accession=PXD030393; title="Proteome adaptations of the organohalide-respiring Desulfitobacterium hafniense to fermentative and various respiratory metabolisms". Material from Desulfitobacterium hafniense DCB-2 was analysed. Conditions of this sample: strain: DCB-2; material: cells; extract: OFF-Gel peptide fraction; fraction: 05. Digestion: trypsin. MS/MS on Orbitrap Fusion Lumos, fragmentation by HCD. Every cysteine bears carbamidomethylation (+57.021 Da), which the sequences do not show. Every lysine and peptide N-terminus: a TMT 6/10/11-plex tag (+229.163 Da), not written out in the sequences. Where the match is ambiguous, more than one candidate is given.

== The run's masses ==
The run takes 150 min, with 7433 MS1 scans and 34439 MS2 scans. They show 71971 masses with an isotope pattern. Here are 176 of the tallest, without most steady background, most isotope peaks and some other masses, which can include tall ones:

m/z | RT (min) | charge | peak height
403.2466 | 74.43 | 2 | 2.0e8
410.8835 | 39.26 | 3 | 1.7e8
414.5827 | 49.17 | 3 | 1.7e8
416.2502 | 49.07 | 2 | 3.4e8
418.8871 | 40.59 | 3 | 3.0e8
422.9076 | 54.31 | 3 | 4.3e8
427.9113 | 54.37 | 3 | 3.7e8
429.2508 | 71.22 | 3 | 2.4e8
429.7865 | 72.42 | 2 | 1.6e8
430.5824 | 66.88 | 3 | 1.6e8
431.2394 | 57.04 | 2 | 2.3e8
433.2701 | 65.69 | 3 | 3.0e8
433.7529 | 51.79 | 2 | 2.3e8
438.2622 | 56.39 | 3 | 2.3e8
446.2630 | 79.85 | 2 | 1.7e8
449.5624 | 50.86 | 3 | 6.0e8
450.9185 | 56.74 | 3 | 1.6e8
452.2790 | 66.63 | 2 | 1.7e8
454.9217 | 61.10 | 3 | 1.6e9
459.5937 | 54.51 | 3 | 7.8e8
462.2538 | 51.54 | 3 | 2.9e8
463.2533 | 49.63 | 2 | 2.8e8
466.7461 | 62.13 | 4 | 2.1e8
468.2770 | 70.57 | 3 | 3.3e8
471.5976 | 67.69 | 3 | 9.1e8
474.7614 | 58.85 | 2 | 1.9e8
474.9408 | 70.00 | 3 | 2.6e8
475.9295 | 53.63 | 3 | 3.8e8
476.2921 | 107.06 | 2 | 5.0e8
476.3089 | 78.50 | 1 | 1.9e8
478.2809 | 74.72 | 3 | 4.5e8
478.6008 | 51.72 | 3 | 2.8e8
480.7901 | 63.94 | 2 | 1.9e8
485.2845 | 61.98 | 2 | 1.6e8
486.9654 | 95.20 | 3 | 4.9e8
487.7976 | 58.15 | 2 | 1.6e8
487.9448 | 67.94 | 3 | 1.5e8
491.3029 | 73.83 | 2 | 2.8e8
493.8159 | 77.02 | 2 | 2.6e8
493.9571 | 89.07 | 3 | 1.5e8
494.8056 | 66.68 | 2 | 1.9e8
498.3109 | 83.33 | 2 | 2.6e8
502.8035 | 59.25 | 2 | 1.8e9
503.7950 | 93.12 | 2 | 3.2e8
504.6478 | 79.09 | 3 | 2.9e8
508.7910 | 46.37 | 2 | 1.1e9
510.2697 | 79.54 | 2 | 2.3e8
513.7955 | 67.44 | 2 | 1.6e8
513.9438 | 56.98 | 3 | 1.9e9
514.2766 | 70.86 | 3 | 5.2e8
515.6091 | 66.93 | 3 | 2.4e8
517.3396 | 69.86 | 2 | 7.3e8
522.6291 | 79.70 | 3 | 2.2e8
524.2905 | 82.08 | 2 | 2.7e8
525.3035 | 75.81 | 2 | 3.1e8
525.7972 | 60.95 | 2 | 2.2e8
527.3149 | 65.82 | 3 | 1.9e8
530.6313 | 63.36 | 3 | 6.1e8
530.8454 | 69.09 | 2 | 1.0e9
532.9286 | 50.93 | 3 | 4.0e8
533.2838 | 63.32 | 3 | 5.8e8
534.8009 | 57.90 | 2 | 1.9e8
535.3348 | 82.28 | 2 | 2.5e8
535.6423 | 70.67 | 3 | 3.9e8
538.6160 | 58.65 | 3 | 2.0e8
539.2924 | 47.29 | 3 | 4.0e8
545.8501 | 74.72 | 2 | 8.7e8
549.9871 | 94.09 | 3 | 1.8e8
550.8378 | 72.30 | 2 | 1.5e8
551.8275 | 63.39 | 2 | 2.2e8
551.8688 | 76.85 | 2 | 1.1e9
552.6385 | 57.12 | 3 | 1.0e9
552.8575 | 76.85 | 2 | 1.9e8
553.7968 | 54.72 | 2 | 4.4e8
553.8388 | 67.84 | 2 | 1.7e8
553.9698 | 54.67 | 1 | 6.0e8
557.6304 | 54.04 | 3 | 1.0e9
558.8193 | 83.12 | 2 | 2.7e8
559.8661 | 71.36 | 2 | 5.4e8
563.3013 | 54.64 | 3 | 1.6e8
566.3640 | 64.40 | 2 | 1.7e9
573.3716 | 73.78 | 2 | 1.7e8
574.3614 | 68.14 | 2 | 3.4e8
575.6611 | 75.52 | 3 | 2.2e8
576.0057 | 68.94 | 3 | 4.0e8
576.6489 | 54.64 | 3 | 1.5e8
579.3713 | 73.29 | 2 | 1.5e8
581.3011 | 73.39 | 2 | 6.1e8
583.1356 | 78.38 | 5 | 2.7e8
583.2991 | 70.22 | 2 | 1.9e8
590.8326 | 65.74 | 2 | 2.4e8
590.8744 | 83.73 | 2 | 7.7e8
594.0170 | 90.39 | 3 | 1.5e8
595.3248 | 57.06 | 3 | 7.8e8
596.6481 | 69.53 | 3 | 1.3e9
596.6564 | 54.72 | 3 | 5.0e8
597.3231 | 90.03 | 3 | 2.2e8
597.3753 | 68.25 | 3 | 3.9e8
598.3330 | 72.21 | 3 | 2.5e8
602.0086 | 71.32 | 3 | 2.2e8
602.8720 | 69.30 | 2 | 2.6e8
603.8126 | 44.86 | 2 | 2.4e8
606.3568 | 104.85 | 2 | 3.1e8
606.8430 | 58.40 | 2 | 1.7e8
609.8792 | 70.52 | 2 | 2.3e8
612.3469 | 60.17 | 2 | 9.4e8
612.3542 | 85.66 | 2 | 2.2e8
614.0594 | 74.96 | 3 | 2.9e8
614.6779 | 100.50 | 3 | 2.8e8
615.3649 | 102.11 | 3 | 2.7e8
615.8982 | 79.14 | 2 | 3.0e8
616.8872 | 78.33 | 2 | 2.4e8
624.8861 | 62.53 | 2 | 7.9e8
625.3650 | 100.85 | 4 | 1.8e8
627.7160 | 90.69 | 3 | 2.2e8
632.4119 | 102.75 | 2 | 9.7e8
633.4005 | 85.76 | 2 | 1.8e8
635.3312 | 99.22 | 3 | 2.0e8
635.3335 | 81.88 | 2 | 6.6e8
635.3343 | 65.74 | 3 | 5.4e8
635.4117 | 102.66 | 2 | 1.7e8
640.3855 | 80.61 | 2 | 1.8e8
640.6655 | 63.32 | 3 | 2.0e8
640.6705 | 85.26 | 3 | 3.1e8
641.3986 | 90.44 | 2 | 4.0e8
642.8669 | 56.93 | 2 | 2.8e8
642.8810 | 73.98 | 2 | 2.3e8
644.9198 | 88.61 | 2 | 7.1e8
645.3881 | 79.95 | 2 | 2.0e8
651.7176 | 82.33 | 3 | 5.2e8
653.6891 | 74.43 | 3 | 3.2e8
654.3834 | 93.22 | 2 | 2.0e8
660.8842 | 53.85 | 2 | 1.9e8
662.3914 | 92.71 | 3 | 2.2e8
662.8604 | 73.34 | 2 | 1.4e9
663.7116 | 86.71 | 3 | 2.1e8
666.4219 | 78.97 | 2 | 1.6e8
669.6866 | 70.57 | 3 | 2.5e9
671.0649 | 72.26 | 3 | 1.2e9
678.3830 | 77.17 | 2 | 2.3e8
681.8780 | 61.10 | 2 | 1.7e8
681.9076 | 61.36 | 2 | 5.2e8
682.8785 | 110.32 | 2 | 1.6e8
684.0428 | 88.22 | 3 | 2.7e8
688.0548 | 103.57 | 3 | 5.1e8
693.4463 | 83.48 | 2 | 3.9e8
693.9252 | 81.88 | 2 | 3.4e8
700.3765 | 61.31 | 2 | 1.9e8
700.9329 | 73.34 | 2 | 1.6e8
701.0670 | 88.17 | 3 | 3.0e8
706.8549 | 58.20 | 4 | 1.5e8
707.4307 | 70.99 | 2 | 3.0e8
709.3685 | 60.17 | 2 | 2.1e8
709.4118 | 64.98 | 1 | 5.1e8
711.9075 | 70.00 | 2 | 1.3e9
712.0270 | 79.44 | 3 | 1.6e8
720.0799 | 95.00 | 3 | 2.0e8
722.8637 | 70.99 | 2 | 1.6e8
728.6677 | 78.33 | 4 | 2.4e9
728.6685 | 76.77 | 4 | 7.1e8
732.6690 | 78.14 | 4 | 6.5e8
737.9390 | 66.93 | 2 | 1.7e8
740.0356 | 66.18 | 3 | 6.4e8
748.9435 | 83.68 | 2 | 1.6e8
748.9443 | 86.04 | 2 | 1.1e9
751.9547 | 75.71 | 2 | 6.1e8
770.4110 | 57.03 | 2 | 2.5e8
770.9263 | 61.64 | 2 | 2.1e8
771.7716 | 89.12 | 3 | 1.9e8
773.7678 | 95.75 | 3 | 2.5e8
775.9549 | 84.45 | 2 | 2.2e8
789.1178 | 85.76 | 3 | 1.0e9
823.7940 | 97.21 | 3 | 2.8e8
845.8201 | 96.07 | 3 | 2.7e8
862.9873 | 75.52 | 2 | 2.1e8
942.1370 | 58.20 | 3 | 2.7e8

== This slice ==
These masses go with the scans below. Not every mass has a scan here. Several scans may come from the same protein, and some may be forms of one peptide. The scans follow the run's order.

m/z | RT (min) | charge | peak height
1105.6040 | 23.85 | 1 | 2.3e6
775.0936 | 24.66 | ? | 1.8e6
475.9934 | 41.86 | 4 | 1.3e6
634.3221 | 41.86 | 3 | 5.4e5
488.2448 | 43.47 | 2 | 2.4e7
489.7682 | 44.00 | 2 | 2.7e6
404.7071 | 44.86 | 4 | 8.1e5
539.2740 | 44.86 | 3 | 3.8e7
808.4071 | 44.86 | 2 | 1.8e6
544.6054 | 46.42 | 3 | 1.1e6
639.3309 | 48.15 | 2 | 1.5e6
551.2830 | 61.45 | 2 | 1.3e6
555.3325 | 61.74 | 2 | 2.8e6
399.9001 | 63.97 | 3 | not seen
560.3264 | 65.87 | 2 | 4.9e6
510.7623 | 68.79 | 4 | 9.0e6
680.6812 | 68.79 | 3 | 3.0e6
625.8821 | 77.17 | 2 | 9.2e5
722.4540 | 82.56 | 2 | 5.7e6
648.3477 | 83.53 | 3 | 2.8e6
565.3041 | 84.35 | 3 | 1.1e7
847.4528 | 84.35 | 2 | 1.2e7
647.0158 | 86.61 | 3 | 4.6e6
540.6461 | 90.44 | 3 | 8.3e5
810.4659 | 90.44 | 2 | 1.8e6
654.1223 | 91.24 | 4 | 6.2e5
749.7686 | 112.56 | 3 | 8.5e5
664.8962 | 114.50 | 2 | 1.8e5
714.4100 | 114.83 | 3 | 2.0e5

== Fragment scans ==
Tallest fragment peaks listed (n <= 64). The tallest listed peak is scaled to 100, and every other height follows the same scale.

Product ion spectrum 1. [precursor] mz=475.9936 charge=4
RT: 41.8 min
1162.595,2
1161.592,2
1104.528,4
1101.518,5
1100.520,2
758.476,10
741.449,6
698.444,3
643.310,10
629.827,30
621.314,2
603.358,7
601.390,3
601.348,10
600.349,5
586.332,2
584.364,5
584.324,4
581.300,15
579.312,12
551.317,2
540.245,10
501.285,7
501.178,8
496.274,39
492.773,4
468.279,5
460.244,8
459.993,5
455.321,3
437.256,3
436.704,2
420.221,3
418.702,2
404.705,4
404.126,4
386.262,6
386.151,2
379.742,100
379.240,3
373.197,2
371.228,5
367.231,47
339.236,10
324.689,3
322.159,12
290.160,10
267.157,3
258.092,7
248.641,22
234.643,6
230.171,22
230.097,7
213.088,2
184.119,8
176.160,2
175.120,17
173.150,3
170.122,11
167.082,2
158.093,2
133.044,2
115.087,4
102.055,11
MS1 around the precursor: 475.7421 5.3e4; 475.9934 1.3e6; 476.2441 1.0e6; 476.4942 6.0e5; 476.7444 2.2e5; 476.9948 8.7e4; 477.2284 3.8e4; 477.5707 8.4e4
Marked peaks: [(175.120, "y1 +R"), (758.476, "y4 +PKE"), (379.742, "y4^2+"), (437.256, "y5^2+ +D"), (501.285, "y6^2+ +Q"), (1161.592, "y7 +C"), (581.300, "y7^2+"), (629.827, "y8^2+ +P"), (420.221, "y8^3+"), (367.231, "b1 +H"), (184.119, "b1^2+"), (496.274, "b2 +E"), (248.641, "b2^2+"), (643.310, "b3 +M[Oxidation]"), (322.159, "b3^2+"), (158.093, "y1-NH3"), (741.449, "y4-NH3"), (371.228, "y4-NH3^2+"), (492.773, "y6-NH3^2+"), (621.314, "y8-NH3^2+"), (579.312, "b3-CH4SO"), (339.236, "a1"), (468.279, "a2"), (459.993, "p-CH4SO^4+"), (213.088, "int DP"), (230.097, "int PC-CO"), (258.092, "int PC"), (386.151, "int PCQ"), (404.126, "int CQD"), (455.321, "int PK"), (501.178, "int PCQD"), (584.364, "int PKE"), (102.055, "immonium E"), (133.044, "immonium C(cam)"), (230.171, "whole tag"), (460.244, "p-CH4SO^4+ isotope"), (1162.595, "y7 isotope")]
Sequence: HEM[Oxidation]PCQDPKER - 99%

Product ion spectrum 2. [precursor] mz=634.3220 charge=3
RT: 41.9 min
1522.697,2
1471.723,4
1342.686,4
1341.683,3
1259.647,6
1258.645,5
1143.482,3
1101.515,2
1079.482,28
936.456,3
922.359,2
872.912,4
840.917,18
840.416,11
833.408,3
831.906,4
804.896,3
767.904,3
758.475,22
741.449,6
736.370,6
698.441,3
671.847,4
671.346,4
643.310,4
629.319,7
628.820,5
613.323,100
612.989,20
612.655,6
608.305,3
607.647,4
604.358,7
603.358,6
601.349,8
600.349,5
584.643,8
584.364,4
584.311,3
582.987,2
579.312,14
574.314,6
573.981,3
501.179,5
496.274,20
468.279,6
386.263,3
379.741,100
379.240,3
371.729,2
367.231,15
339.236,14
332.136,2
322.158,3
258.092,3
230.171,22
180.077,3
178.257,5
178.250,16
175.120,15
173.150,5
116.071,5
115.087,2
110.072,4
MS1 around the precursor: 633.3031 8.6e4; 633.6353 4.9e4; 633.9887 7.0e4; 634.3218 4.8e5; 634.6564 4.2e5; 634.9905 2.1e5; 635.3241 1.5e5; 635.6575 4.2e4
The same neutral mass as scan 1, in a different charge state and at about the same time. The peaks in common include scan 1's b1, b2, b3, b3^2+, y1, y4 and y4^2+.
Marked peaks: [(175.120, "y1 +R"), (758.475, "y4 +PKE"), (379.741, "y4^2+"), (1258.645, "y8"), (367.231, "b1 +H"), (496.274, "b2 +E"), (643.310, "b3 +M[Oxidation]"), (322.158, "b3^2+"), (1143.482, "b7"), (741.449, "y4-NH3"), (1341.683, "y9-CH4SO"), (579.312, "b3-CH4SO"), (1079.482, "b7-CH4SO"), (339.236, "a1"), (468.279, "a2"), (612.989, "p-CH4SO^3+"), (501.179, "int PCQD"), (584.364, "int PKE"), (110.072, "immonium H"), (230.171, "whole tag"), (1259.647, "y8 isotope"), (1342.686, "y9-CH4SO isotope")]
Sequence: HEM[Oxidation]PCQDPKER - 98%

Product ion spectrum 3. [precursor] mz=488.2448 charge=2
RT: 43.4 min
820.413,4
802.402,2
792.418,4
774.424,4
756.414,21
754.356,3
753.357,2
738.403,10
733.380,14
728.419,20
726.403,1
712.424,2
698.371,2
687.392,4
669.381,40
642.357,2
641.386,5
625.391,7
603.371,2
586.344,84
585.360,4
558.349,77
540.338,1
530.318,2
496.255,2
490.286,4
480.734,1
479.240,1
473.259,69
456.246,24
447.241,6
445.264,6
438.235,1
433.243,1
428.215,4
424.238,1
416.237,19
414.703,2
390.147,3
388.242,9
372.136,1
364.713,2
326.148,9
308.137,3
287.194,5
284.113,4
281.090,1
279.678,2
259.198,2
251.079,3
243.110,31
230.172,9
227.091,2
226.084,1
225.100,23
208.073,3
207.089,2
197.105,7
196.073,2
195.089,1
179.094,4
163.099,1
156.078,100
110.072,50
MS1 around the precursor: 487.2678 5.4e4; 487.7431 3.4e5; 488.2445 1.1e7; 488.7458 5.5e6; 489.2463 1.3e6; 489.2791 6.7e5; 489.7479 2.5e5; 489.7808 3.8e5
Marked peaks: [(156.078, "y1 +H"), (243.110, "y2 +S"), (390.147, "y3 +M[Oxidation]"), (287.194, "b1 +G"), (416.237, "b2 +E"), (473.259, "b3 +G"), (586.344, "b4 +I"), (733.380, "b5 +M[Oxidation]"), (820.413, "b6 +S"), (225.100, "y2-H2O"), (326.148, "y3-CH4SO"), (372.136, "y3-H2O"), (496.255, "y5-CH4SO"), (669.381, "b5-CH4SO"), (756.414, "b6-CH4SO"), (802.402, "b6-H2O"), (259.198, "a1"), (388.242, "a2"), (445.264, "a3"), (558.349, "a4"), (792.418, "a6"), (456.246, "p-CH4SO^2+"), (479.240, "p-H2O^2+"), (110.072, "immonium H"), (230.172, "whole tag")]
Sequence: GEGIM[Oxidation]SH - 99%

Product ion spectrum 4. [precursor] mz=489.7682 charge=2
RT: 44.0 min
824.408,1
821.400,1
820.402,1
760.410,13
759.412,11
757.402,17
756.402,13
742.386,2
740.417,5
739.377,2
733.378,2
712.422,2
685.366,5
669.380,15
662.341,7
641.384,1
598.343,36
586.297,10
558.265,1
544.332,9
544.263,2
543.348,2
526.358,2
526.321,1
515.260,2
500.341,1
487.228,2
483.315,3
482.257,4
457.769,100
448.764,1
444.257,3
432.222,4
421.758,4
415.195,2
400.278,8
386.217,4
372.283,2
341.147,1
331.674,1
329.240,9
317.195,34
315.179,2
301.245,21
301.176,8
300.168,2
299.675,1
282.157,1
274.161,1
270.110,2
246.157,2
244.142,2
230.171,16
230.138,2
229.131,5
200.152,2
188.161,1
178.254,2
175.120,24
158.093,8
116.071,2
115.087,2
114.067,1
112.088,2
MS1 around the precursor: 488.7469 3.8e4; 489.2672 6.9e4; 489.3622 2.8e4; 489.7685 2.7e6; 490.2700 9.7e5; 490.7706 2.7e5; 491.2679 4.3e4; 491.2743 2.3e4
Marked peaks: [(175.120, "y1 +R"), (246.157, "y2 +A"), (317.195, "y3 +A"), (432.222, "y4 +D"), (329.240, "b1 +V"), (400.278, "b2 +A"), (662.341, "b4 +M[Oxidation]D"), (733.378, "b5 +A"), (158.093, "y1-NH3"), (229.131, "y2-NH3"), (300.168, "y3-NH3"), (415.195, "y4-NH3"), (515.260, "y5-CH4SO"), (586.297, "y6-CH4SO"), (483.315, "b3-CH4SO"), (598.343, "b4-CH4SO"), (669.380, "b5-CH4SO"), (740.417, "b6-CH4SO"), (301.245, "a1"), (372.283, "a2"), (457.769, "p-CH4SO^2+"), (112.088, "immonium R-NH3"), (230.171, "whole tag")]
Sequence: VAM[Oxidation]DAAR - 99%

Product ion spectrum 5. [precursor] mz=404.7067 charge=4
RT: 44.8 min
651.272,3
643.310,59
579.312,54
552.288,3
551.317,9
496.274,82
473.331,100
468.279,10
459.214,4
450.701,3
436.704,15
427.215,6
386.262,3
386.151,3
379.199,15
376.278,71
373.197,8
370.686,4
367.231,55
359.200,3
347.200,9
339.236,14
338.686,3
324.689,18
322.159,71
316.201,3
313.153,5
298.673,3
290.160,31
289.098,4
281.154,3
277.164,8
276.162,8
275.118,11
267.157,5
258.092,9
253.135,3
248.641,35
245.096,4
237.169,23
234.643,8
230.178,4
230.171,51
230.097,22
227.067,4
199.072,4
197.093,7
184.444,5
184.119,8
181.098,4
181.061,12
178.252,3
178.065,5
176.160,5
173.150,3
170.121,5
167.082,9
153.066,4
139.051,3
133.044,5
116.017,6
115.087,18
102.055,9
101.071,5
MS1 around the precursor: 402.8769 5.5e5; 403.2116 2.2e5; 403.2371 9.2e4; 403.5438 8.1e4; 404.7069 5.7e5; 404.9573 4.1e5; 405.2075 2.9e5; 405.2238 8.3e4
Against scan 2, this peptide measures about 285.15 Da lighter. The peaks in common include scan 2's b1, b2, b3 and b3^2+. Shifted by that mass, divided by the ion's charge: scan 2's y4 to 473.331 (y2 here), y4^2+ to 237.169 (y2^2+ here).
Marked peaks: [(376.278, "y1 +K"), (473.331, "y2 +P"), (237.169, "y2^2+"), (367.231, "b1 +H"), (184.119, "b1^2+"), (496.274, "b2 +E"), (248.641, "b2^2+"), (643.310, "b3 +M[Oxidation]"), (322.159, "b3^2+"), (370.686, "b4^2+ +P"), (450.701, "b5^2+ +C"), (579.312, "b3-CH4SO"), (313.153, "b3-H2O^2+"), (339.236, "a1"), (468.279, "a2"), (230.097, "int PC-CO"), (245.096, "int M[Oxidation]P"), (258.092, "int PC"), (289.098, "int CQ"), (386.151, "int PCQ"), (101.071, "immonium Q"), (102.055, "immonium E"), (133.044, "immonium C(cam)"), (230.171, "whole tag")]
Sequence: HEM[Oxidation]PCQDPK - 99%

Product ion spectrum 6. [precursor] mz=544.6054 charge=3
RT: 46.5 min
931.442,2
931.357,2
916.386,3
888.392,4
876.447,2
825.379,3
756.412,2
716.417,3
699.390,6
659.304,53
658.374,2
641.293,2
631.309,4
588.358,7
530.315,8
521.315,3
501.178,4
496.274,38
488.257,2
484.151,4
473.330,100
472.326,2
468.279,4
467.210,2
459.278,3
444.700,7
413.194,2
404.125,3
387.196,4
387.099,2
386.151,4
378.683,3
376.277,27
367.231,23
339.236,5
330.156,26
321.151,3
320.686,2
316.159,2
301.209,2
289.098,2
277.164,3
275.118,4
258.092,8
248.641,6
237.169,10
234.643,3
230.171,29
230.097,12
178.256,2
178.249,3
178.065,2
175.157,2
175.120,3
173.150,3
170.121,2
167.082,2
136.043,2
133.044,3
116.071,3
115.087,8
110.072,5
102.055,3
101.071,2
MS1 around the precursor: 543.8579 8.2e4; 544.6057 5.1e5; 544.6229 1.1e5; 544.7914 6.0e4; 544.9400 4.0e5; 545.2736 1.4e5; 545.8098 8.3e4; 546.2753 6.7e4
Relative to scan 5, the neutral mass is about 16.00 Da heavier. The peaks in common include scan 5's b1, b2, b2^2+, y1, y2 and y2^2+. Shifted by that mass, divided by the ion's charge: scan 5's b3 to 659.304, b3^2+ to 330.156, b4^2+ to 378.683.
Marked peaks: [(376.277, "y1 +K"), (473.330, "y2 +P"), (237.169, "y2^2+"), (588.358, "y3 +D"), (716.417, "y4 +Q"), (876.447, "y5 +C"), (367.231, "b1 +H"), (496.274, "b2 +E"), (248.641, "b2^2+"), (659.304, "b3 +M[Dioxidation]"), (330.156, "b3^2+"), (378.683, "b4^2+ +P"), (916.386, "b5 +C"), (699.390, "y4-NH3"), (641.293, "b3-H2O"), (321.151, "b3-H2O^2+"), (339.236, "a1"), (468.279, "a2"), (631.309, "a3"), (888.392, "a5"), (230.097, "int PC-CO"), (258.092, "int PC"), (289.098, "int CQ"), (386.151, "int PCQ"), (404.125, "int CQD"), (501.178, "int PCQD"), (101.071, "immonium Q"), (102.055, "immonium E"), (110.072, "immonium H"), (133.044, "immonium C(cam)"), (230.171, "whole tag")]
Sequence: HEM[Dioxidation]PCQDPK - 90%

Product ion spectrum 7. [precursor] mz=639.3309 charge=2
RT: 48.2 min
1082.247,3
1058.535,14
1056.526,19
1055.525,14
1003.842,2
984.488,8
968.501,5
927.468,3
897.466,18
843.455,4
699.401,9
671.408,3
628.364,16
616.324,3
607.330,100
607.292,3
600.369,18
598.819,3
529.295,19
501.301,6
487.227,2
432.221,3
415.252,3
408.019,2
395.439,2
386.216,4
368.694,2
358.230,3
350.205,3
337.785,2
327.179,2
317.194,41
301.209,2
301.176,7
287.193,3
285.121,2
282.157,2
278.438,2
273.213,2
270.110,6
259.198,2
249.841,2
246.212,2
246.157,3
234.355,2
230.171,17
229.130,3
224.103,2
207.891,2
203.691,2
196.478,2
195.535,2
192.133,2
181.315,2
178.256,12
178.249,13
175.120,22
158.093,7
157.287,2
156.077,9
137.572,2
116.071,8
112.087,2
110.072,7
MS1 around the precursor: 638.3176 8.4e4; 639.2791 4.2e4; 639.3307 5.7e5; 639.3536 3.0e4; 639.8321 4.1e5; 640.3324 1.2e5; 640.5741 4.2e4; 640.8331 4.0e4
Against scan 4, the neutral mass is about 299.13 Da heavier. The peaks in common include that scan's y1, y2, y3 and y4. Shifted by that mass: scan 4's b1 to 628.364 (b5 here), b2 to 699.401 (b6 here).
Marked peaks: [(175.120, "y1 +R"), (246.157, "y2 +A"), (317.194, "y3 +A"), (432.221, "y4 +D"), (287.193, "b1 +G"), (358.230, "b2 +A"), (415.252, "b3 +G"), (529.295, "b4 +N"), (628.364, "b5 +V"), (699.401, "b6 +A"), (158.093, "y1-NH3"), (229.130, "y2-NH3"), (927.468, "y10-CH4SO"), (487.227, "y10-H2O^2+"), (897.466, "b8-CH4SO"), (968.501, "b9-CH4SO"), (259.198, "a1"), (501.301, "a4"), (600.369, "a5"), (671.408, "a6"), (607.330, "p-CH4SO^2+"), (112.087, "immonium R-NH3"), (230.171, "whole tag")]
Sequence: GAGNVAM[Oxidation]DAAR - 99%

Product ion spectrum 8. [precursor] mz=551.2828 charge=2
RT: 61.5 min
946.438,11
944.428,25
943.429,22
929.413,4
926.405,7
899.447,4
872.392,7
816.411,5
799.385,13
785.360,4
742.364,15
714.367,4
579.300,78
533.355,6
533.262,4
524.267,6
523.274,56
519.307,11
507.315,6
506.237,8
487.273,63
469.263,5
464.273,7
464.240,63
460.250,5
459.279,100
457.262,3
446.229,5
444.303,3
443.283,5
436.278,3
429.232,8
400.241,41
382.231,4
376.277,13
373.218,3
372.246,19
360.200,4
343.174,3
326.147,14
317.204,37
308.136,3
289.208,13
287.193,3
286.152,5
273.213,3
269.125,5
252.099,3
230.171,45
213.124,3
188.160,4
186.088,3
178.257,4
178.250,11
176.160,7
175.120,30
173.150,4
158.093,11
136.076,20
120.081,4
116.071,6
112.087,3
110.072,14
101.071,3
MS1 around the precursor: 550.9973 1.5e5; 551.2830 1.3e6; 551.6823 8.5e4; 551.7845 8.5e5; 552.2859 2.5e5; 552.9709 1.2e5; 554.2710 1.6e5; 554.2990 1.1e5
Marked peaks: [(175.120, "y1 +R"), (360.200, "y3 +GQ"), (785.360, "y6 +FDY"), (317.204, "b1 +S"), (464.273, "b2 +F"), (579.300, "b3 +D"), (742.364, "b4 +Y"), (799.385, "b5 +G"), (158.093, "y1-NH3"), (286.152, "y2-NH3"), (343.174, "y3-NH3"), (506.237, "y4-NH3"), (289.208, "a1"), (436.278, "a2"), (714.367, "a4"), (101.071, "immonium Q"), (112.087, "immonium R-NH3"), (120.081, "immonium F"), (136.076, "immonium Y"), (230.171, "whole tag")]
Sequence: SFDYGQR - 99%

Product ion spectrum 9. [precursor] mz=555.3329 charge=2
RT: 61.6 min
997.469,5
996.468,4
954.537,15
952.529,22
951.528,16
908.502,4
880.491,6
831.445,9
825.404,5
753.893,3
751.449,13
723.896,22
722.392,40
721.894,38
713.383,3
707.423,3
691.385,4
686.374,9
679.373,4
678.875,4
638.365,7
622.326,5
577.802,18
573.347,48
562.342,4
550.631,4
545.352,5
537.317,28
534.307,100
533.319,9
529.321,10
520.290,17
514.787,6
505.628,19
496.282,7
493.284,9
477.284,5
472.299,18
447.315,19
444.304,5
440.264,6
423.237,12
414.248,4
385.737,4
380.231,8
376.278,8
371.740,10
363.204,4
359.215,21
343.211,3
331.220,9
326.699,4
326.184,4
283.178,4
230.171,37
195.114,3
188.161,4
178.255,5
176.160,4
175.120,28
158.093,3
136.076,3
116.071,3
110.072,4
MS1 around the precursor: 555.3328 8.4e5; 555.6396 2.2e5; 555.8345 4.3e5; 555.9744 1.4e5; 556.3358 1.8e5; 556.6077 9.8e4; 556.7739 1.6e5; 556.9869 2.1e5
Marked peaks: [(175.120, "y1 +R"), (343.211, "y3 +PA"), (440.264, "y4 +P"), (537.317, "y5 +P"), (638.365, "y6 +T"), (751.449, "y7 +L"), (359.215, "b1 +E"), (472.299, "b2 +L"), (573.347, "b3 +T"), (158.093, "y1-NH3"), (326.184, "y3-NH3"), (423.237, "y4-NH3"), (520.290, "y5-NH3"), (331.220, "a1"), (444.304, "a2"), (545.352, "a3"), (363.204, "int PPPA"), (230.171, "whole tag")]
Sequence: ELTPPPAR - 99%

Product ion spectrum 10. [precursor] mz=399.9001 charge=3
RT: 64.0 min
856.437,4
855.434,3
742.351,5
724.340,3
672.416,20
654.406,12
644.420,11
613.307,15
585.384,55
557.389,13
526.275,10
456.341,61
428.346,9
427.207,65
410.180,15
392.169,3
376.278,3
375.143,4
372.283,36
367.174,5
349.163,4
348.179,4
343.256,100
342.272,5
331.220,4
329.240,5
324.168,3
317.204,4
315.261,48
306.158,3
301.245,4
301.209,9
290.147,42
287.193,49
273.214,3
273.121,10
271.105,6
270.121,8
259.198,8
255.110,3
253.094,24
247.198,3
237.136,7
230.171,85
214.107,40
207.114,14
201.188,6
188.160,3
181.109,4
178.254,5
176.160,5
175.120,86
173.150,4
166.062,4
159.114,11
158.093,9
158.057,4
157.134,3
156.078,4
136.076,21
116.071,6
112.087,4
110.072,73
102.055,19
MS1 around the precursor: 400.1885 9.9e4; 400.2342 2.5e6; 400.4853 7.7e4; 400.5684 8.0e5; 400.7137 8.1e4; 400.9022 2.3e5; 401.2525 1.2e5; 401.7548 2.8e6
Marked peaks: [(175.120, "y1 +R"), (290.147, "y2 +D"), (427.207, "y3 +H"), (214.107, "y3^2+"), (526.275, "y4 +V"), (613.307, "y5 +S"), (742.351, "y6 +E"), (855.434, "y7 +L"), (343.256, "b1 +I"), (456.341, "b2 +L"), (585.384, "b3 +E"), (672.416, "b4 +S"), (158.093, "y1-NH3"), (273.121, "y2-NH3"), (410.180, "y3-NH3"), (724.340, "y6-H2O"), (654.406, "b4-H2O"), (315.261, "a1"), (428.346, "a2"), (557.389, "a3"), (644.420, "a4"), (237.136, "int VH"), (253.094, "int HD"), (306.158, "int SVH-H2O"), (324.168, "int SVH"), (102.055, "immonium E"), (110.072, "immonium H"), (112.087, "immonium R-NH3"), (230.171, "whole tag")]
Sequence: ILESVHDR - 99%

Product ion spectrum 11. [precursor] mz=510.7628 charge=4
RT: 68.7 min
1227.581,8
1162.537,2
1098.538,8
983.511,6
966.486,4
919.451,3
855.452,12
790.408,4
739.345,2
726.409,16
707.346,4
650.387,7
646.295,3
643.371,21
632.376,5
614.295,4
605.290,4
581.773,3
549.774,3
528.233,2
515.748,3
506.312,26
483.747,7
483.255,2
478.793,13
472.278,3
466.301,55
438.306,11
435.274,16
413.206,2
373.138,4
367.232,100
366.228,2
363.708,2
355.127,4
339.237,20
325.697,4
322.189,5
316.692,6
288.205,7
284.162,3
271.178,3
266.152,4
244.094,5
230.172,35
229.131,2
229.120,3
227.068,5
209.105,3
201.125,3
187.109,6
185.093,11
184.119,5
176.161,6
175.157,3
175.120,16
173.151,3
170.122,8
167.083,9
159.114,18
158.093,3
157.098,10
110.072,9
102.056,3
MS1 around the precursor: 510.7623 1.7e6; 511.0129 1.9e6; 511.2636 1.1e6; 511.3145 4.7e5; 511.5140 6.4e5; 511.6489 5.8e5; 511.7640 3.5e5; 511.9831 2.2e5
Marked peaks: [(175.120, "y1 +R"), (288.205, "y2 +L"), (435.274, "y3 +F"), (506.312, "y4 +A"), (643.371, "y5 +H"), (322.189, "y5^2+"), (790.408, "y6 +M[Oxidation]"), (919.451, "y7 +E"), (1162.537, "y9 +DQ"), (581.773, "y9^2+"), (646.295, "y10^2+ +E"), (739.345, "y12^2+ +SV"), (367.232, "b1 +H"), (184.119, "b1^2+"), (466.301, "b2 +V"), (650.387, "b4 +PS"), (325.697, "b4^2+"), (158.093, "y1-NH3"), (271.178, "y2-NH3"), (726.409, "y6-CH4SO"), (855.452, "y7-CH4SO"), (983.511, "y8-CH4SO"), (515.748, "y8-NH3^2+"), (1098.538, "y9-CH4SO"), (549.774, "y9-CH4SO^2+"), (1227.581, "y10-CH4SO"), (614.295, "y10-CH4SO^2+"), (707.346, "y12-CH4SO^2+"), (632.376, "b4-H2O"), (316.692, "b4-H2O^2+"), (366.228, "b5-H2O^2+"), (339.237, "a1"), (438.306, "a2"), (157.098, "int PS-CO"), (159.114, "int SV-CO"), (167.083, "int PS-H2O"), (185.093, "int PS"), (187.109, "int SV"), (201.125, "int VE-CO"), (209.105, "int HA"), (229.120, "int VE"), (244.094, "int DQ"), (266.152, "int VPS-H2O"), (284.162, "int VPS"), (355.127, "int EDQ-H2O"), (373.138, "int EDQ"), (413.206, "int PSVE"), (528.233, "int PSVED"), (102.056, "immonium E"), (110.072, "immonium H"), (230.172, "whole tag")]
Sequence: HVPSVEDQEM[Oxidation]HAFLR - 99%

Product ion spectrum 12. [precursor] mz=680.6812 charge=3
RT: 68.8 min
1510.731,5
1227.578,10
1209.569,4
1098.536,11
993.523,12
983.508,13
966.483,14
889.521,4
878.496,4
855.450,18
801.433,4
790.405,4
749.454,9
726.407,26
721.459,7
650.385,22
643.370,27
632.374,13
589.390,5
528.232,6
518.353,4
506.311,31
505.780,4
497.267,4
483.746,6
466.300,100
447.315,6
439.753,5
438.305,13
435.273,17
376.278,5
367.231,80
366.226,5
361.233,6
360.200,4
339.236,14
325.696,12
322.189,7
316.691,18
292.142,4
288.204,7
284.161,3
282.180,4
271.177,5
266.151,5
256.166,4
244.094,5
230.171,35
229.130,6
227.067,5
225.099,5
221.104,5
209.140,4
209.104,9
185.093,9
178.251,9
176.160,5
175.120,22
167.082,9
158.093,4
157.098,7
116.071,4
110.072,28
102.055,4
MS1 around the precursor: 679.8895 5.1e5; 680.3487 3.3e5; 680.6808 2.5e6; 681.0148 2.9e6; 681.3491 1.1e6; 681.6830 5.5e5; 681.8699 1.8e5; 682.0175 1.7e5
Same neutral mass as scan 11, in a different charge state and at about the same time. The peaks in common include scan 11's b4^2+, y1, y2, y3, y4, y5, y5^2+ and y6.
Marked peaks: [(175.120, "y1 +R"), (288.204, "y2 +L"), (435.273, "y3 +F"), (506.311, "y4 +A"), (643.370, "y5 +H"), (322.189, "y5^2+"), (790.405, "y6 +M[Oxidation]"), (367.231, "b1 +H"), (466.300, "b2 +V"), (282.180, "b3^2+ +P"), (650.385, "b4 +S"), (325.696, "b4^2+"), (749.454, "b5 +V"), (878.496, "b6 +E"), (439.753, "b6^2+"), (993.523, "b7 +D"), (497.267, "b7^2+"), (158.093, "y1-NH3"), (271.177, "y2-NH3"), (726.407, "y6-CH4SO"), (855.450, "y7-CH4SO"), (983.508, "y8-CH4SO"), (1098.536, "y9-CH4SO"), (1227.578, "y10-CH4SO"), (1510.731, "y13-CH4SO"), (632.374, "b4-H2O"), (316.691, "b4-H2O^2+"), (366.226, "b5-H2O^2+"), (339.236, "a1"), (438.305, "a2"), (721.459, "a5"), (157.098, "int PS-CO"), (167.082, "int PS-H2O"), (185.093, "int PS"), (209.104, "int HA"), (244.094, "int DQ"), (266.151, "int VPS-H2O"), (284.161, "int VPS"), (528.232, "int PSVED"), (102.055, "immonium E"), (110.072, "immonium H"), (230.171, "whole tag")]
Sequence: HVPSVEDQEM[Oxidation]HAFLR - 99%

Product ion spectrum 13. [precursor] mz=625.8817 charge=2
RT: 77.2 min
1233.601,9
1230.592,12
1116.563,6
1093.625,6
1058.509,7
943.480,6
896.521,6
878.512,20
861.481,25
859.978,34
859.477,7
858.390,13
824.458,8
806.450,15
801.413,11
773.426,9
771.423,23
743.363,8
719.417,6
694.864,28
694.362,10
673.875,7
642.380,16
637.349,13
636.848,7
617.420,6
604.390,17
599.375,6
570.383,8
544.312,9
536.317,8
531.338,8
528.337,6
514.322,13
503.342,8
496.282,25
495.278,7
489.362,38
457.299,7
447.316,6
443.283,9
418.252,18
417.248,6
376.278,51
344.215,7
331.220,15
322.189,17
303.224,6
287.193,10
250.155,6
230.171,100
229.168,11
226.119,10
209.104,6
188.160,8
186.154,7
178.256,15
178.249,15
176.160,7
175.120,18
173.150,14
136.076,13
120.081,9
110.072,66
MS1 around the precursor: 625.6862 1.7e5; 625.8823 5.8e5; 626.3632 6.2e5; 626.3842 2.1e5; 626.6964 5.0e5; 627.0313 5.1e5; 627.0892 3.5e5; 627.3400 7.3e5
Marked peaks: [(376.278, "y1 +K"), (489.362, "y2 +I"), (617.420, "y4 +AG"), (287.193, "b1 +G"), (120.081, "immonium F"), (230.171, "whole tag")]
Sequence: GFAEAGIK - 90%

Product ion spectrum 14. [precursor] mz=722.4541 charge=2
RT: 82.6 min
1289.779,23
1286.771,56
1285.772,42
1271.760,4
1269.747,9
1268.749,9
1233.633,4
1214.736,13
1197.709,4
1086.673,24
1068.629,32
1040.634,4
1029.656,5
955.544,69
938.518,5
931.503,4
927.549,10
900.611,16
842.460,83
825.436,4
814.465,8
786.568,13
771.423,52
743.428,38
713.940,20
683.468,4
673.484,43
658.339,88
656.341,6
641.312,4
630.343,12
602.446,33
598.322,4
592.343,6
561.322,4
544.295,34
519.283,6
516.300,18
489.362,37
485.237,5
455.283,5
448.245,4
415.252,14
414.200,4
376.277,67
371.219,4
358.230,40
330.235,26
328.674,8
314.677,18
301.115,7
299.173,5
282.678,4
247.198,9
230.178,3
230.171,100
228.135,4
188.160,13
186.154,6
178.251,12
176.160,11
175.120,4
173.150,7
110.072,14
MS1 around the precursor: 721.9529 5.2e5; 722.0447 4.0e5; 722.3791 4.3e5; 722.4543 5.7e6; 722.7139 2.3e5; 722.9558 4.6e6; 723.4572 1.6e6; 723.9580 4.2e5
Marked peaks: [(376.277, "y1 +K"), (489.362, "y2 +I"), (602.446, "y3 +L"), (673.484, "y4 +A"), (786.568, "y5 +I"), (900.611, "y6 +N"), (1029.656, "y7 +E"), (1086.673, "y8 +G"), (358.230, "b1 +Q"), (415.252, "b2 +G"), (544.295, "b3 +E"), (658.339, "b4 +N"), (771.423, "b5 +I"), (842.460, "b6 +A"), (955.544, "b7 +L"), (1068.629, "b8 +I"), (641.312, "b4-NH3"), (825.436, "b6-NH3"), (938.518, "b7-NH3"), (330.235, "a1"), (516.300, "a3"), (630.343, "a4"), (743.428, "a5"), (814.465, "a6"), (927.549, "a7"), (1040.634, "a8"), (713.940, "p-NH3^2+"), (228.135, "int NI"), (299.173, "int NIA"), (301.115, "int GEN"), (414.200, "int GENI"), (230.171, "whole tag")]
Sequence: QGENIALIK - 99%

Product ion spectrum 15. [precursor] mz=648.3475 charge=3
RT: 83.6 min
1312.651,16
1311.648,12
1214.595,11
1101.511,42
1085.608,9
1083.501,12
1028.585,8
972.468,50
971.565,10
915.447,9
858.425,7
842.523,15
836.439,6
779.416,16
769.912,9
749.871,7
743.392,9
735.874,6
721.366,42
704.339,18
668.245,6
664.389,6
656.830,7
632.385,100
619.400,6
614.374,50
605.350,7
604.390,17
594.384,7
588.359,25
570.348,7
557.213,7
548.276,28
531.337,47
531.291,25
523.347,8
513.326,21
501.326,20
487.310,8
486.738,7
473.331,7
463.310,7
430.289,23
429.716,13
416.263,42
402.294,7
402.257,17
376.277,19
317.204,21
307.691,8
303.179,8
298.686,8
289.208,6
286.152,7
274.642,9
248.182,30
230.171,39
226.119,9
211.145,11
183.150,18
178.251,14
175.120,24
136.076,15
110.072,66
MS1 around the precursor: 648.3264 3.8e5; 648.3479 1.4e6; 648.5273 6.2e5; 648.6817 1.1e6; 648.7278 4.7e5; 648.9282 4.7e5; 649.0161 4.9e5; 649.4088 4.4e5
Marked peaks: [(175.120, "y1 +R"), (303.179, "y2 +Q"), (416.263, "y3 +I"), (531.291, "y4 +D"), (721.366, "y5 +W[Trp->Kynurenin]"), (858.425, "y6 +H"), (429.716, "y6^2+"), (915.447, "y7 +G"), (972.468, "y8 +G"), (486.738, "y8^2+"), (1101.511, "y9 +E"), (1214.595, "y10 +L"), (1311.648, "y11 +P"), (317.204, "b1 +S"), (430.289, "b2 +L"), (531.337, "b3 +T"), (632.385, "b4 +T"), (842.523, "b6 +PL"), (971.565, "b7 +E"), (1028.585, "b8 +G"), (1085.608, "b9 +G"), (286.152, "y2-NH3"), (704.339, "y5-NH3"), (1083.501, "y9-H2O"), (513.326, "b3-H2O"), (614.374, "b4-H2O"), (289.208, "a1"), (402.294, "a2"), (604.390, "a4"), (183.150, "int PL-CO"), (211.145, "int PL"), (110.072, "immonium H"), (230.171, "whole tag"), (1312.651, "y11 isotope")]
Sequence: SLTTPLEGGHW[Trp->Kynurenin]DIQR - 90%

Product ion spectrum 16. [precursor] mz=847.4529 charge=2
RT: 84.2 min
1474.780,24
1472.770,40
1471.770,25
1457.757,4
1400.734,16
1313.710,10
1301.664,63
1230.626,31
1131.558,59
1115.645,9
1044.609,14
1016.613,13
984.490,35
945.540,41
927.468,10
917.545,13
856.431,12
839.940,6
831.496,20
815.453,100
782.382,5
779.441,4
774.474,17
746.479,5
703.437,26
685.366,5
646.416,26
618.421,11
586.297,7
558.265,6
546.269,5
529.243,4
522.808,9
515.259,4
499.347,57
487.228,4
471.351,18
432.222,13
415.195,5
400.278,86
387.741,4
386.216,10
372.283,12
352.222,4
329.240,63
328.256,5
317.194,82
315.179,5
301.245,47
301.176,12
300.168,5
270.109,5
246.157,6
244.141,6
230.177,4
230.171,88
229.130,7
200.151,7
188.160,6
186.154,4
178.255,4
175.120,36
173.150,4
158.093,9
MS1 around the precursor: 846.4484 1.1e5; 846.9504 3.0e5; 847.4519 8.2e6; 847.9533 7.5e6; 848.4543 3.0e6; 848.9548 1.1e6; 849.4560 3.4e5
Compared with scan 7, the neutral mass is about 416.24 Da heavier. Recurring here: that scan's y1, y2, y3 and y4. Shifted by that mass: scan 7's b1 to 703.437 (b5 here), b2 to 774.474 (b6 here), b3 to 831.496 (b7 here), b4 to 945.540 (b8 here), b5 to 1044.609 (b9 here).
Marked peaks: [(175.120, "y1 +R"), (246.157, "y2 +A"), (317.194, "y3 +A"), (432.222, "y4 +D"), (329.240, "b1 +V"), (400.278, "b2 +A"), (499.347, "b3 +V"), (646.416, "b4 +F"), (703.437, "b5 +G"), (774.474, "b6 +A"), (831.496, "b7 +G"), (945.540, "b8 +N"), (1044.609, "b9 +V"), (1115.645, "b10 +A"), (158.093, "y1-NH3"), (229.130, "y2-NH3"), (300.168, "y3-NH3"), (415.195, "y4-NH3"), (515.259, "y5-CH4SO"), (586.297, "y6-CH4SO"), (685.366, "y7-CH4SO"), (856.431, "y9-CH4SO"), (927.468, "y10-CH4SO"), (487.228, "y10-H2O^2+"), (984.490, "y11-CH4SO"), (1131.558, "y12-CH4SO"), (1230.626, "y13-CH4SO"), (1301.664, "y14-CH4SO"), (1313.710, "b12-CH4SO"), (301.245, "a1"), (372.283, "a2"), (471.351, "a3"), (618.421, "a4"), (746.479, "a6"), (917.545, "a8"), (1016.613, "a9"), (815.453, "p-CH4SO^2+"), (230.171, "whole tag")]
Sequence: VAVFGAGNVAM[Oxidation]DAAR - 99%

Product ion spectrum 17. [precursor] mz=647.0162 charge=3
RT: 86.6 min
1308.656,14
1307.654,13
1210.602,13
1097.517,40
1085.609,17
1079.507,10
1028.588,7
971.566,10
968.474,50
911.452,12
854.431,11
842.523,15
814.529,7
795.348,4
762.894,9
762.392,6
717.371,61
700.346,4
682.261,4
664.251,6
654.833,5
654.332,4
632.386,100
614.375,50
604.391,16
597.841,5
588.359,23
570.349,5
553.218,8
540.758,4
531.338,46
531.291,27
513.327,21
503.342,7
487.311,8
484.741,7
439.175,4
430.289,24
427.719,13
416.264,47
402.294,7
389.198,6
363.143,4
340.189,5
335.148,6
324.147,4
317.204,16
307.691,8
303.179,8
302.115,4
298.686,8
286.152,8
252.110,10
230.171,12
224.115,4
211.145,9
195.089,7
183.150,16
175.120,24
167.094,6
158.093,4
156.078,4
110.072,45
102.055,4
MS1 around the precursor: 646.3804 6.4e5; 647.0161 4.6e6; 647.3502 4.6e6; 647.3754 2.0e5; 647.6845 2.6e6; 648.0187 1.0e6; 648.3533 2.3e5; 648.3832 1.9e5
Compared with scan 15, this peptide measures about 3.99 Da lighter. Recurring here: that scan's b6, b7, b8, b9, y1, y2, y3 and y4. Moved by the same mass, divided by the ion's charge: scan 15's y5 to 717.371, y6 to 854.431, y6^2+ to 427.719, y7 to 911.452, y8 to 968.474.
Marked peaks: [(175.120, "y1 +R"), (303.179, "y2 +Q"), (416.264, "y3 +I"), (531.291, "y4 +D"), (717.371, "y5 +W"), (854.431, "y6 +H"), (427.719, "y6^2+"), (911.452, "y7 +G"), (968.474, "y8 +G"), (484.741, "y8^2+"), (1097.517, "y9 +E"), (1210.602, "y10 +L"), (1307.654, "y11 +P"), (654.332, "y11^2+"), (317.204, "b1 +S"), (430.289, "b2 +L"), (531.338, "b3 +T"), (632.386, "b4 +T"), (842.523, "b6 +PL"), (971.566, "b7 +E"), (1028.588, "b8 +G"), (1085.609, "b9 +G"), (762.392, "b12^2+ +HWD"), (158.093, "y1-NH3"), (286.152, "y2-NH3"), (700.346, "y5-NH3"), (1079.507, "y9-H2O"), (513.327, "b3-H2O"), (614.375, "b4-H2O"), (402.294, "a2"), (503.342, "a3"), (604.391, "a4"), (814.529, "a6"), (167.094, "int GH-CO"), (183.150, "int PL-CO"), (195.089, "int GH"), (211.145, "int PL"), (252.110, "int GGH"), (302.115, "int WD"), (324.147, "int HW"), (340.189, "int PLE"), (439.175, "int HWD"), (102.055, "immonium E"), (110.072, "immonium H"), (230.171, "whole tag"), (654.833, "y11^2+ isotope"), (762.894, "b12^2+ isotope"), (1308.656, "y11 isotope")]
Sequence: SLTTPLEGGHWDIQR - 99%

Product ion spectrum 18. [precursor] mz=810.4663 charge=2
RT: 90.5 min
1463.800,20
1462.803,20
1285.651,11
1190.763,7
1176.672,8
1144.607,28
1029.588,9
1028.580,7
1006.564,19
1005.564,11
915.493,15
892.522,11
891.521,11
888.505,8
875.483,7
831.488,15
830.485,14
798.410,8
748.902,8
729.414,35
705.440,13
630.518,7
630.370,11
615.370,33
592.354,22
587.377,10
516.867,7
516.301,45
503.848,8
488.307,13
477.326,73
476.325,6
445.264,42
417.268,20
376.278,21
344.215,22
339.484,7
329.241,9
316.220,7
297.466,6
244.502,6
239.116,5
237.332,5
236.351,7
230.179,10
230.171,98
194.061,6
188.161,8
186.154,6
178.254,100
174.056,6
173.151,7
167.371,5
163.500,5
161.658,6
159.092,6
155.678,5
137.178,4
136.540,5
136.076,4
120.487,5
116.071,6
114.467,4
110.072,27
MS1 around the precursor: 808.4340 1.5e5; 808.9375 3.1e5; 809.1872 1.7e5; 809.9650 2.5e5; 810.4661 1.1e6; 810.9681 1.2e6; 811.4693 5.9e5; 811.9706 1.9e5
Marked peaks: [(376.278, "y1 +K"), (477.326, "y2 +T"), (592.354, "y3 +D"), (705.440, "y4 +L"), (891.521, "y5 +W"), (1005.564, "y6 +N"), (344.215, "b1 +N"), (445.264, "b2 +T"), (516.301, "b3 +A"), (615.370, "b4 +V"), (729.414, "b5 +N"), (915.493, "b6 +W"), (1028.580, "b7 +L"), (316.220, "a1"), (417.268, "a2"), (488.307, "a3"), (587.377, "a4"), (159.092, "immonium W"), (230.171, "whole tag"), (892.522, "y5 isotope"), (1029.588, "b7 isotope")]
Sequence: NTAVNWLDTK - 99%

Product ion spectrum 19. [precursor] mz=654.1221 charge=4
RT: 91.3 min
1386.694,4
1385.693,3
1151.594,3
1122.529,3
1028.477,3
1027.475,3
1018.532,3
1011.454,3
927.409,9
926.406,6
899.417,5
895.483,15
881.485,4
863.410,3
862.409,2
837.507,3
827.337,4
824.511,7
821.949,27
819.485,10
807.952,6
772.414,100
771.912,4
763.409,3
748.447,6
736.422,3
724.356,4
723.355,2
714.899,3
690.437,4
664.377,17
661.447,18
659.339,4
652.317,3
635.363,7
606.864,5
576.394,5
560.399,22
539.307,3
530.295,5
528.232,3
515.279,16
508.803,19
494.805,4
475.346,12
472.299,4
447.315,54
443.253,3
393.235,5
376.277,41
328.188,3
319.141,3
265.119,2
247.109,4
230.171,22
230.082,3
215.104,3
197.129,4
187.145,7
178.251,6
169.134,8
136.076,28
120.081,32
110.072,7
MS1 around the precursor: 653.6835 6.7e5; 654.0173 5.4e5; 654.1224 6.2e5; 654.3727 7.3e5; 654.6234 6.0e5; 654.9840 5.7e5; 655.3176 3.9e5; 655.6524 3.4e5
Marked peaks: [(376.277, "y1 +K"), (447.315, "y2 +A"), (560.399, "y3 +L"), (661.447, "y4 +T"), (824.511, "y5 +Y"), (393.235, "b1 +Y"), (530.295, "b2 +H"), (659.339, "b3 +E"), (508.803, "b4^2+ +K"), (606.864, "b6^2+ +PV"), (664.377, "b7^2+ +D"), (443.253, "b7^3+"), (714.899, "b8^2+ +T"), (772.414, "b9^2+ +D"), (515.279, "b9^3+"), (821.949, "b10^2+ +V"), (895.483, "b11^2+ +F"), (763.409, "b9-H2O^2+"), (1018.532, "b13-H2O^2+"), (169.134, "int PV-CO"), (197.129, "int PV"), (215.104, "int VD"), (247.109, "int YT-H2O"), (265.119, "int YT"), (528.232, "int PVDTD"), (110.072, "immonium H"), (120.081, "immonium F"), (136.076, "immonium Y"), (230.171, "whole tag")]
Sequence: YHEKPVDTDVFYTLAK - 99%

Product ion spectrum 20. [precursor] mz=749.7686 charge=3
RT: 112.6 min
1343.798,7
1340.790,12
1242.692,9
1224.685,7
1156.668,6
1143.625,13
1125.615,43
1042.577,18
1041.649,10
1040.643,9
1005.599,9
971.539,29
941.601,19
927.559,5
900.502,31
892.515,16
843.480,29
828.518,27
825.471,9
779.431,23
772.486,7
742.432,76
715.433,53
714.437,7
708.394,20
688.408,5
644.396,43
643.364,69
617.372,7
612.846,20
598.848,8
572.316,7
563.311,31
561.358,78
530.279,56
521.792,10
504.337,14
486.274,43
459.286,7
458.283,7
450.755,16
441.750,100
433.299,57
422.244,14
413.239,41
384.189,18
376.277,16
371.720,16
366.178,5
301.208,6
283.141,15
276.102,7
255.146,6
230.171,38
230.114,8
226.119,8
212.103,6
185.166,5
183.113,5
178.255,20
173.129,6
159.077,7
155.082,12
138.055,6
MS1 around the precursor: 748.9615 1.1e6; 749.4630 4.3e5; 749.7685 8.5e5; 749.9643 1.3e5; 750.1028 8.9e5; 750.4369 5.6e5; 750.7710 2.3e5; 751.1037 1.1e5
Marked peaks: [(376.277, "y1 +K"), (433.299, "y2 +G"), (504.337, "y3 +A"), (561.358, "y4 +G"), (708.394, "y5 +M[Oxidation]"), (779.431, "y6 +A"), (892.515, "y7 +L"), (1005.599, "y8 +I"), (301.208, "b1 +A"), (530.279, "b4 +GGD"), (643.364, "b5 +I"), (742.432, "b6 +V"), (843.480, "b7 +T"), (900.502, "b8 +G"), (971.539, "b9 +A"), (1042.577, "b10 +A"), (1143.625, "b11 +T"), (1242.692, "b12 +V"), (644.396, "y5-CH4SO"), (715.433, "y6-CH4SO"), (828.518, "y7-CH4SO"), (941.601, "y8-CH4SO"), (825.471, "b7-H2O"), (1125.615, "b11-H2O"), (1224.685, "b12-H2O"), (714.437, "a6"), (159.077, "int TG"), (212.103, "int TGA-H2O"), (230.114, "int TGA"), (276.102, "int AM[Oxidation]G"), (230.171, "whole tag")]
Sequence: AGGDIVTGAATVILAM[Oxidation]GAGK - 99%

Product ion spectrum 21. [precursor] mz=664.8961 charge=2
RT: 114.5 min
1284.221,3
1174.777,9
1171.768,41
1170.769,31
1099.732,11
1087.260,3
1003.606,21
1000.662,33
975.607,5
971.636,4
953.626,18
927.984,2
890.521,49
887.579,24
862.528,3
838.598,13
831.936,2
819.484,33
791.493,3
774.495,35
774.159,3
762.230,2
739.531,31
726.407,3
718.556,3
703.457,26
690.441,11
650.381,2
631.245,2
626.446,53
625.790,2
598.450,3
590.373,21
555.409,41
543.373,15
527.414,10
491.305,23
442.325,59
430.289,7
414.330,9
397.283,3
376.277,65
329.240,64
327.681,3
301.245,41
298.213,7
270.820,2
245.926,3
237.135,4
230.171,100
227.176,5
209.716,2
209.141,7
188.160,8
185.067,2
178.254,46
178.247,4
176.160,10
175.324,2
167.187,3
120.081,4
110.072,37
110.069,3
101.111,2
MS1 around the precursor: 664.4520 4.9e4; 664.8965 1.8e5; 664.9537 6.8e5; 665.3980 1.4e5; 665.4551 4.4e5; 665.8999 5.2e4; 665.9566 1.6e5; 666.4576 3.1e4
Marked peaks: [(329.240, "b1 +V"), (430.289, "b2 +T"), (543.373, "b3 +I"), (690.441, "b4 +F"), (819.484, "b5 +E"), (890.521, "b6 +A"), (1003.606, "b7 +L"), (301.245, "a1"), (791.493, "a5"), (862.528, "a6"), (975.607, "a7"), (110.072, "immonium H"), (120.081, "immonium F"), (230.171, "whole tag")]
Sequence: VTIFEALHVA - 98%

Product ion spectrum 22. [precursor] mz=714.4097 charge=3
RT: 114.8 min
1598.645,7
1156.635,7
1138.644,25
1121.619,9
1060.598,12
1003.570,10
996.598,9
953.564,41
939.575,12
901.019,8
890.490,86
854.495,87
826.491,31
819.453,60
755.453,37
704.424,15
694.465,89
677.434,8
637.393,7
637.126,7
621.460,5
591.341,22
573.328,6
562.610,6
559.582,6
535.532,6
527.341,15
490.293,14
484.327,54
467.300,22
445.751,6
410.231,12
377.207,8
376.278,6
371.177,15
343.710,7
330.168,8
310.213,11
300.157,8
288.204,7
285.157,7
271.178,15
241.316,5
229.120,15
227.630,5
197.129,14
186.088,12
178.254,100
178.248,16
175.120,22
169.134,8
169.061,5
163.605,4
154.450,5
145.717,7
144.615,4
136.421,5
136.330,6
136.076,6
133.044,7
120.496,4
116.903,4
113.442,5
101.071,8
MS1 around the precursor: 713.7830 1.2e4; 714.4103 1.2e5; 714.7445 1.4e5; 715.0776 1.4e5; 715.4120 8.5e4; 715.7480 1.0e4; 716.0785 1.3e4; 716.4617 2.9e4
Marked peaks: [(175.120, "y1 +R"), (288.204, "y2 +I"), (484.327, "y4 +PV"), (694.465, "y6 +PI"), (854.495, "y7 +C"), (953.564, "y8 +V"), (1138.644, "y10 +GQ"), (377.207, "b1 +M[Oxidation]"), (490.293, "b2 +I"), (591.341, "b3 +T"), (704.424, "b4 +I"), (819.453, "b5 +D"), (890.490, "b6 +A"), (1003.570, "b7 +L"), (1060.598, "b8 +G"), (271.178, "y2-NH3"), (467.300, "y4-NH3"), (677.434, "y6-NH3"), (1121.619, "y10-NH3"), (527.341, "b3-CH4SO"), (573.328, "b3-H2O"), (755.453, "b5-CH4SO"), (826.491, "b6-CH4SO"), (939.575, "b7-CH4SO"), (996.598, "b8-CH4SO"), (169.134, "int PV-CO"), (186.088, "int GQ"), (197.129, "int PV"), (229.120, "int ID"), (285.157, "int GQV"), (300.157, "int IDA"), (310.213, "int IPV"), (330.168, "int TID"), (371.177, "int CPI"), (101.071, "immonium Q"), (133.044, "immonium C(cam)")]
Sequence: M[Oxidation]ITIDALGQVCPIPVIR - 99%

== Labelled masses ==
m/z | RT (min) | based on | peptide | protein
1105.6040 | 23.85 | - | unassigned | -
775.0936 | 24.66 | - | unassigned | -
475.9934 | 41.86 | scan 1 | HEM[Oxidation]PCQDPKER | Glutamate synthase (NADPH), homotetrameric (B8FQ58)
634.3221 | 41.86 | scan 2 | HEM[Oxidation]PCQDPKER | Glutamate synthase (NADPH), homotetrameric (B8FQ58)
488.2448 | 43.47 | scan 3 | GEGIM[Oxidation]SH | bipA
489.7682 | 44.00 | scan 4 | VAM[Oxidation]DAAR | Glutamate synthase (NADPH), homotetrameric (B8FQ58)
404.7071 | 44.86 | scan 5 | HEM[Oxidation]PCQDPK | Glutamate synthase (NADPH), homotetrameric (B8FQ58)
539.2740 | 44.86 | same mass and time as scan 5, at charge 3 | HEM[Oxidation]PCQDPK | Glutamate synthase (NADPH), homotetrameric (B8FQ58)
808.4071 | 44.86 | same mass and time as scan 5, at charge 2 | HEM[Oxidation]PCQDPK | Glutamate synthase (NADPH), homotetrameric (B8FQ58)
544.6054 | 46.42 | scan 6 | HEM[Dioxidation]PCQDPK | Glutamate synthase (NADPH), homotetrameric (B8FQ58)
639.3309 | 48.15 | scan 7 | GAGNVAM[Oxidation]DAAR | Glutamate synthase (NADPH), homotetrameric (B8FQ58)
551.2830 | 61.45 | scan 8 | SFDYGQR | queC (or a close relative)
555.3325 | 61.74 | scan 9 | ELTPPPAR | SirA family protein (B8FWU1)
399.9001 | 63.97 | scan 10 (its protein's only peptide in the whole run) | ILESVHDR | Transcriptional regulator, Crp/Fnr family (B8G111) (rests on one peptide)
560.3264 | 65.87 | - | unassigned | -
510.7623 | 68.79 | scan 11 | HVPSVEDQEM[Oxidation]HAFLR | engB
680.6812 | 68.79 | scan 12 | HVPSVEDQEM[Oxidation]HAFLR | engB
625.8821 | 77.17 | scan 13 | GFAEAGIK | queC (or a close relative)
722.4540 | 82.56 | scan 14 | QGENIALIK | bipA
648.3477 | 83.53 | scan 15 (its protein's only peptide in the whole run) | SLTTPLEGGHW[Trp->Kynurenin]DIQR | Membrane dipeptidase (B8G062) (rests on one peptide)
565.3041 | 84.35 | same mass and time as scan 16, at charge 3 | VAVFGAGNVAM[Oxidation]DAAR | Glutamate synthase (NADPH), homotetrameric (B8FQ58)
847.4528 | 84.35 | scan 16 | VAVFGAGNVAM[Oxidation]DAAR | Glutamate synthase (NADPH), homotetrameric (B8FQ58)
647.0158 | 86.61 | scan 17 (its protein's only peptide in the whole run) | SLTTPLEGGHWDIQR | Membrane dipeptidase (B8G062) (rests on one peptide)
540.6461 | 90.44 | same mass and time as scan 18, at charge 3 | NTAVNWLDTK | bipA
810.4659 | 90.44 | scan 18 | NTAVNWLDTK | bipA
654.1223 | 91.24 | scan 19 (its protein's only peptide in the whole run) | YHEKPVDTDVFYTLAK | ATPase (B8FWK4) (rests on one peptide)
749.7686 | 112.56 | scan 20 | AGGDIVTGAATVILAM[Oxidation]GAGK | Glutamate synthase (NADPH), homotetrameric (B8FQ58)
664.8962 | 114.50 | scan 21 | VTIFEALHVA | Glutamate synthase (NADPH), homotetrameric (B8FQ58)
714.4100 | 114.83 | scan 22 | M[Oxidation]ITIDALGQVCPIPVIR | SirA family protein (B8FWU1)

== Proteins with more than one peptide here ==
- Scans 1, 2, 4, 5, 6, 7, 16, 20 and 21: 7 peptides of Glutamate synthase (NADPH), homotetrameric (Dhaf_3501, B8FQ58). These scans cover residues 8-18, 165-174, 282-296 and 430-449 of its 463 residues.
- Scans 3, 14 and 18: 3 peptides of Large ribosomal subunit assembly factor BipA (bipA, B8FWE0). These scans cover residues 61-70, 234-242 and 462-468 of its 610 residues.
- Scans 8 and 13: 2 peptides of 7-cyano-7-deazaguanine synthase (queC, B8G1I4). These scans cover residues 32-38 and 206-213 of its 233 residues. Each could also come from a close relative.
- Scans 9 and 22: 2 peptides of SirA family protein (Dhaf_4588, B8FWU1). These scans cover residues 1-17 and 119-126 of its 197 residues.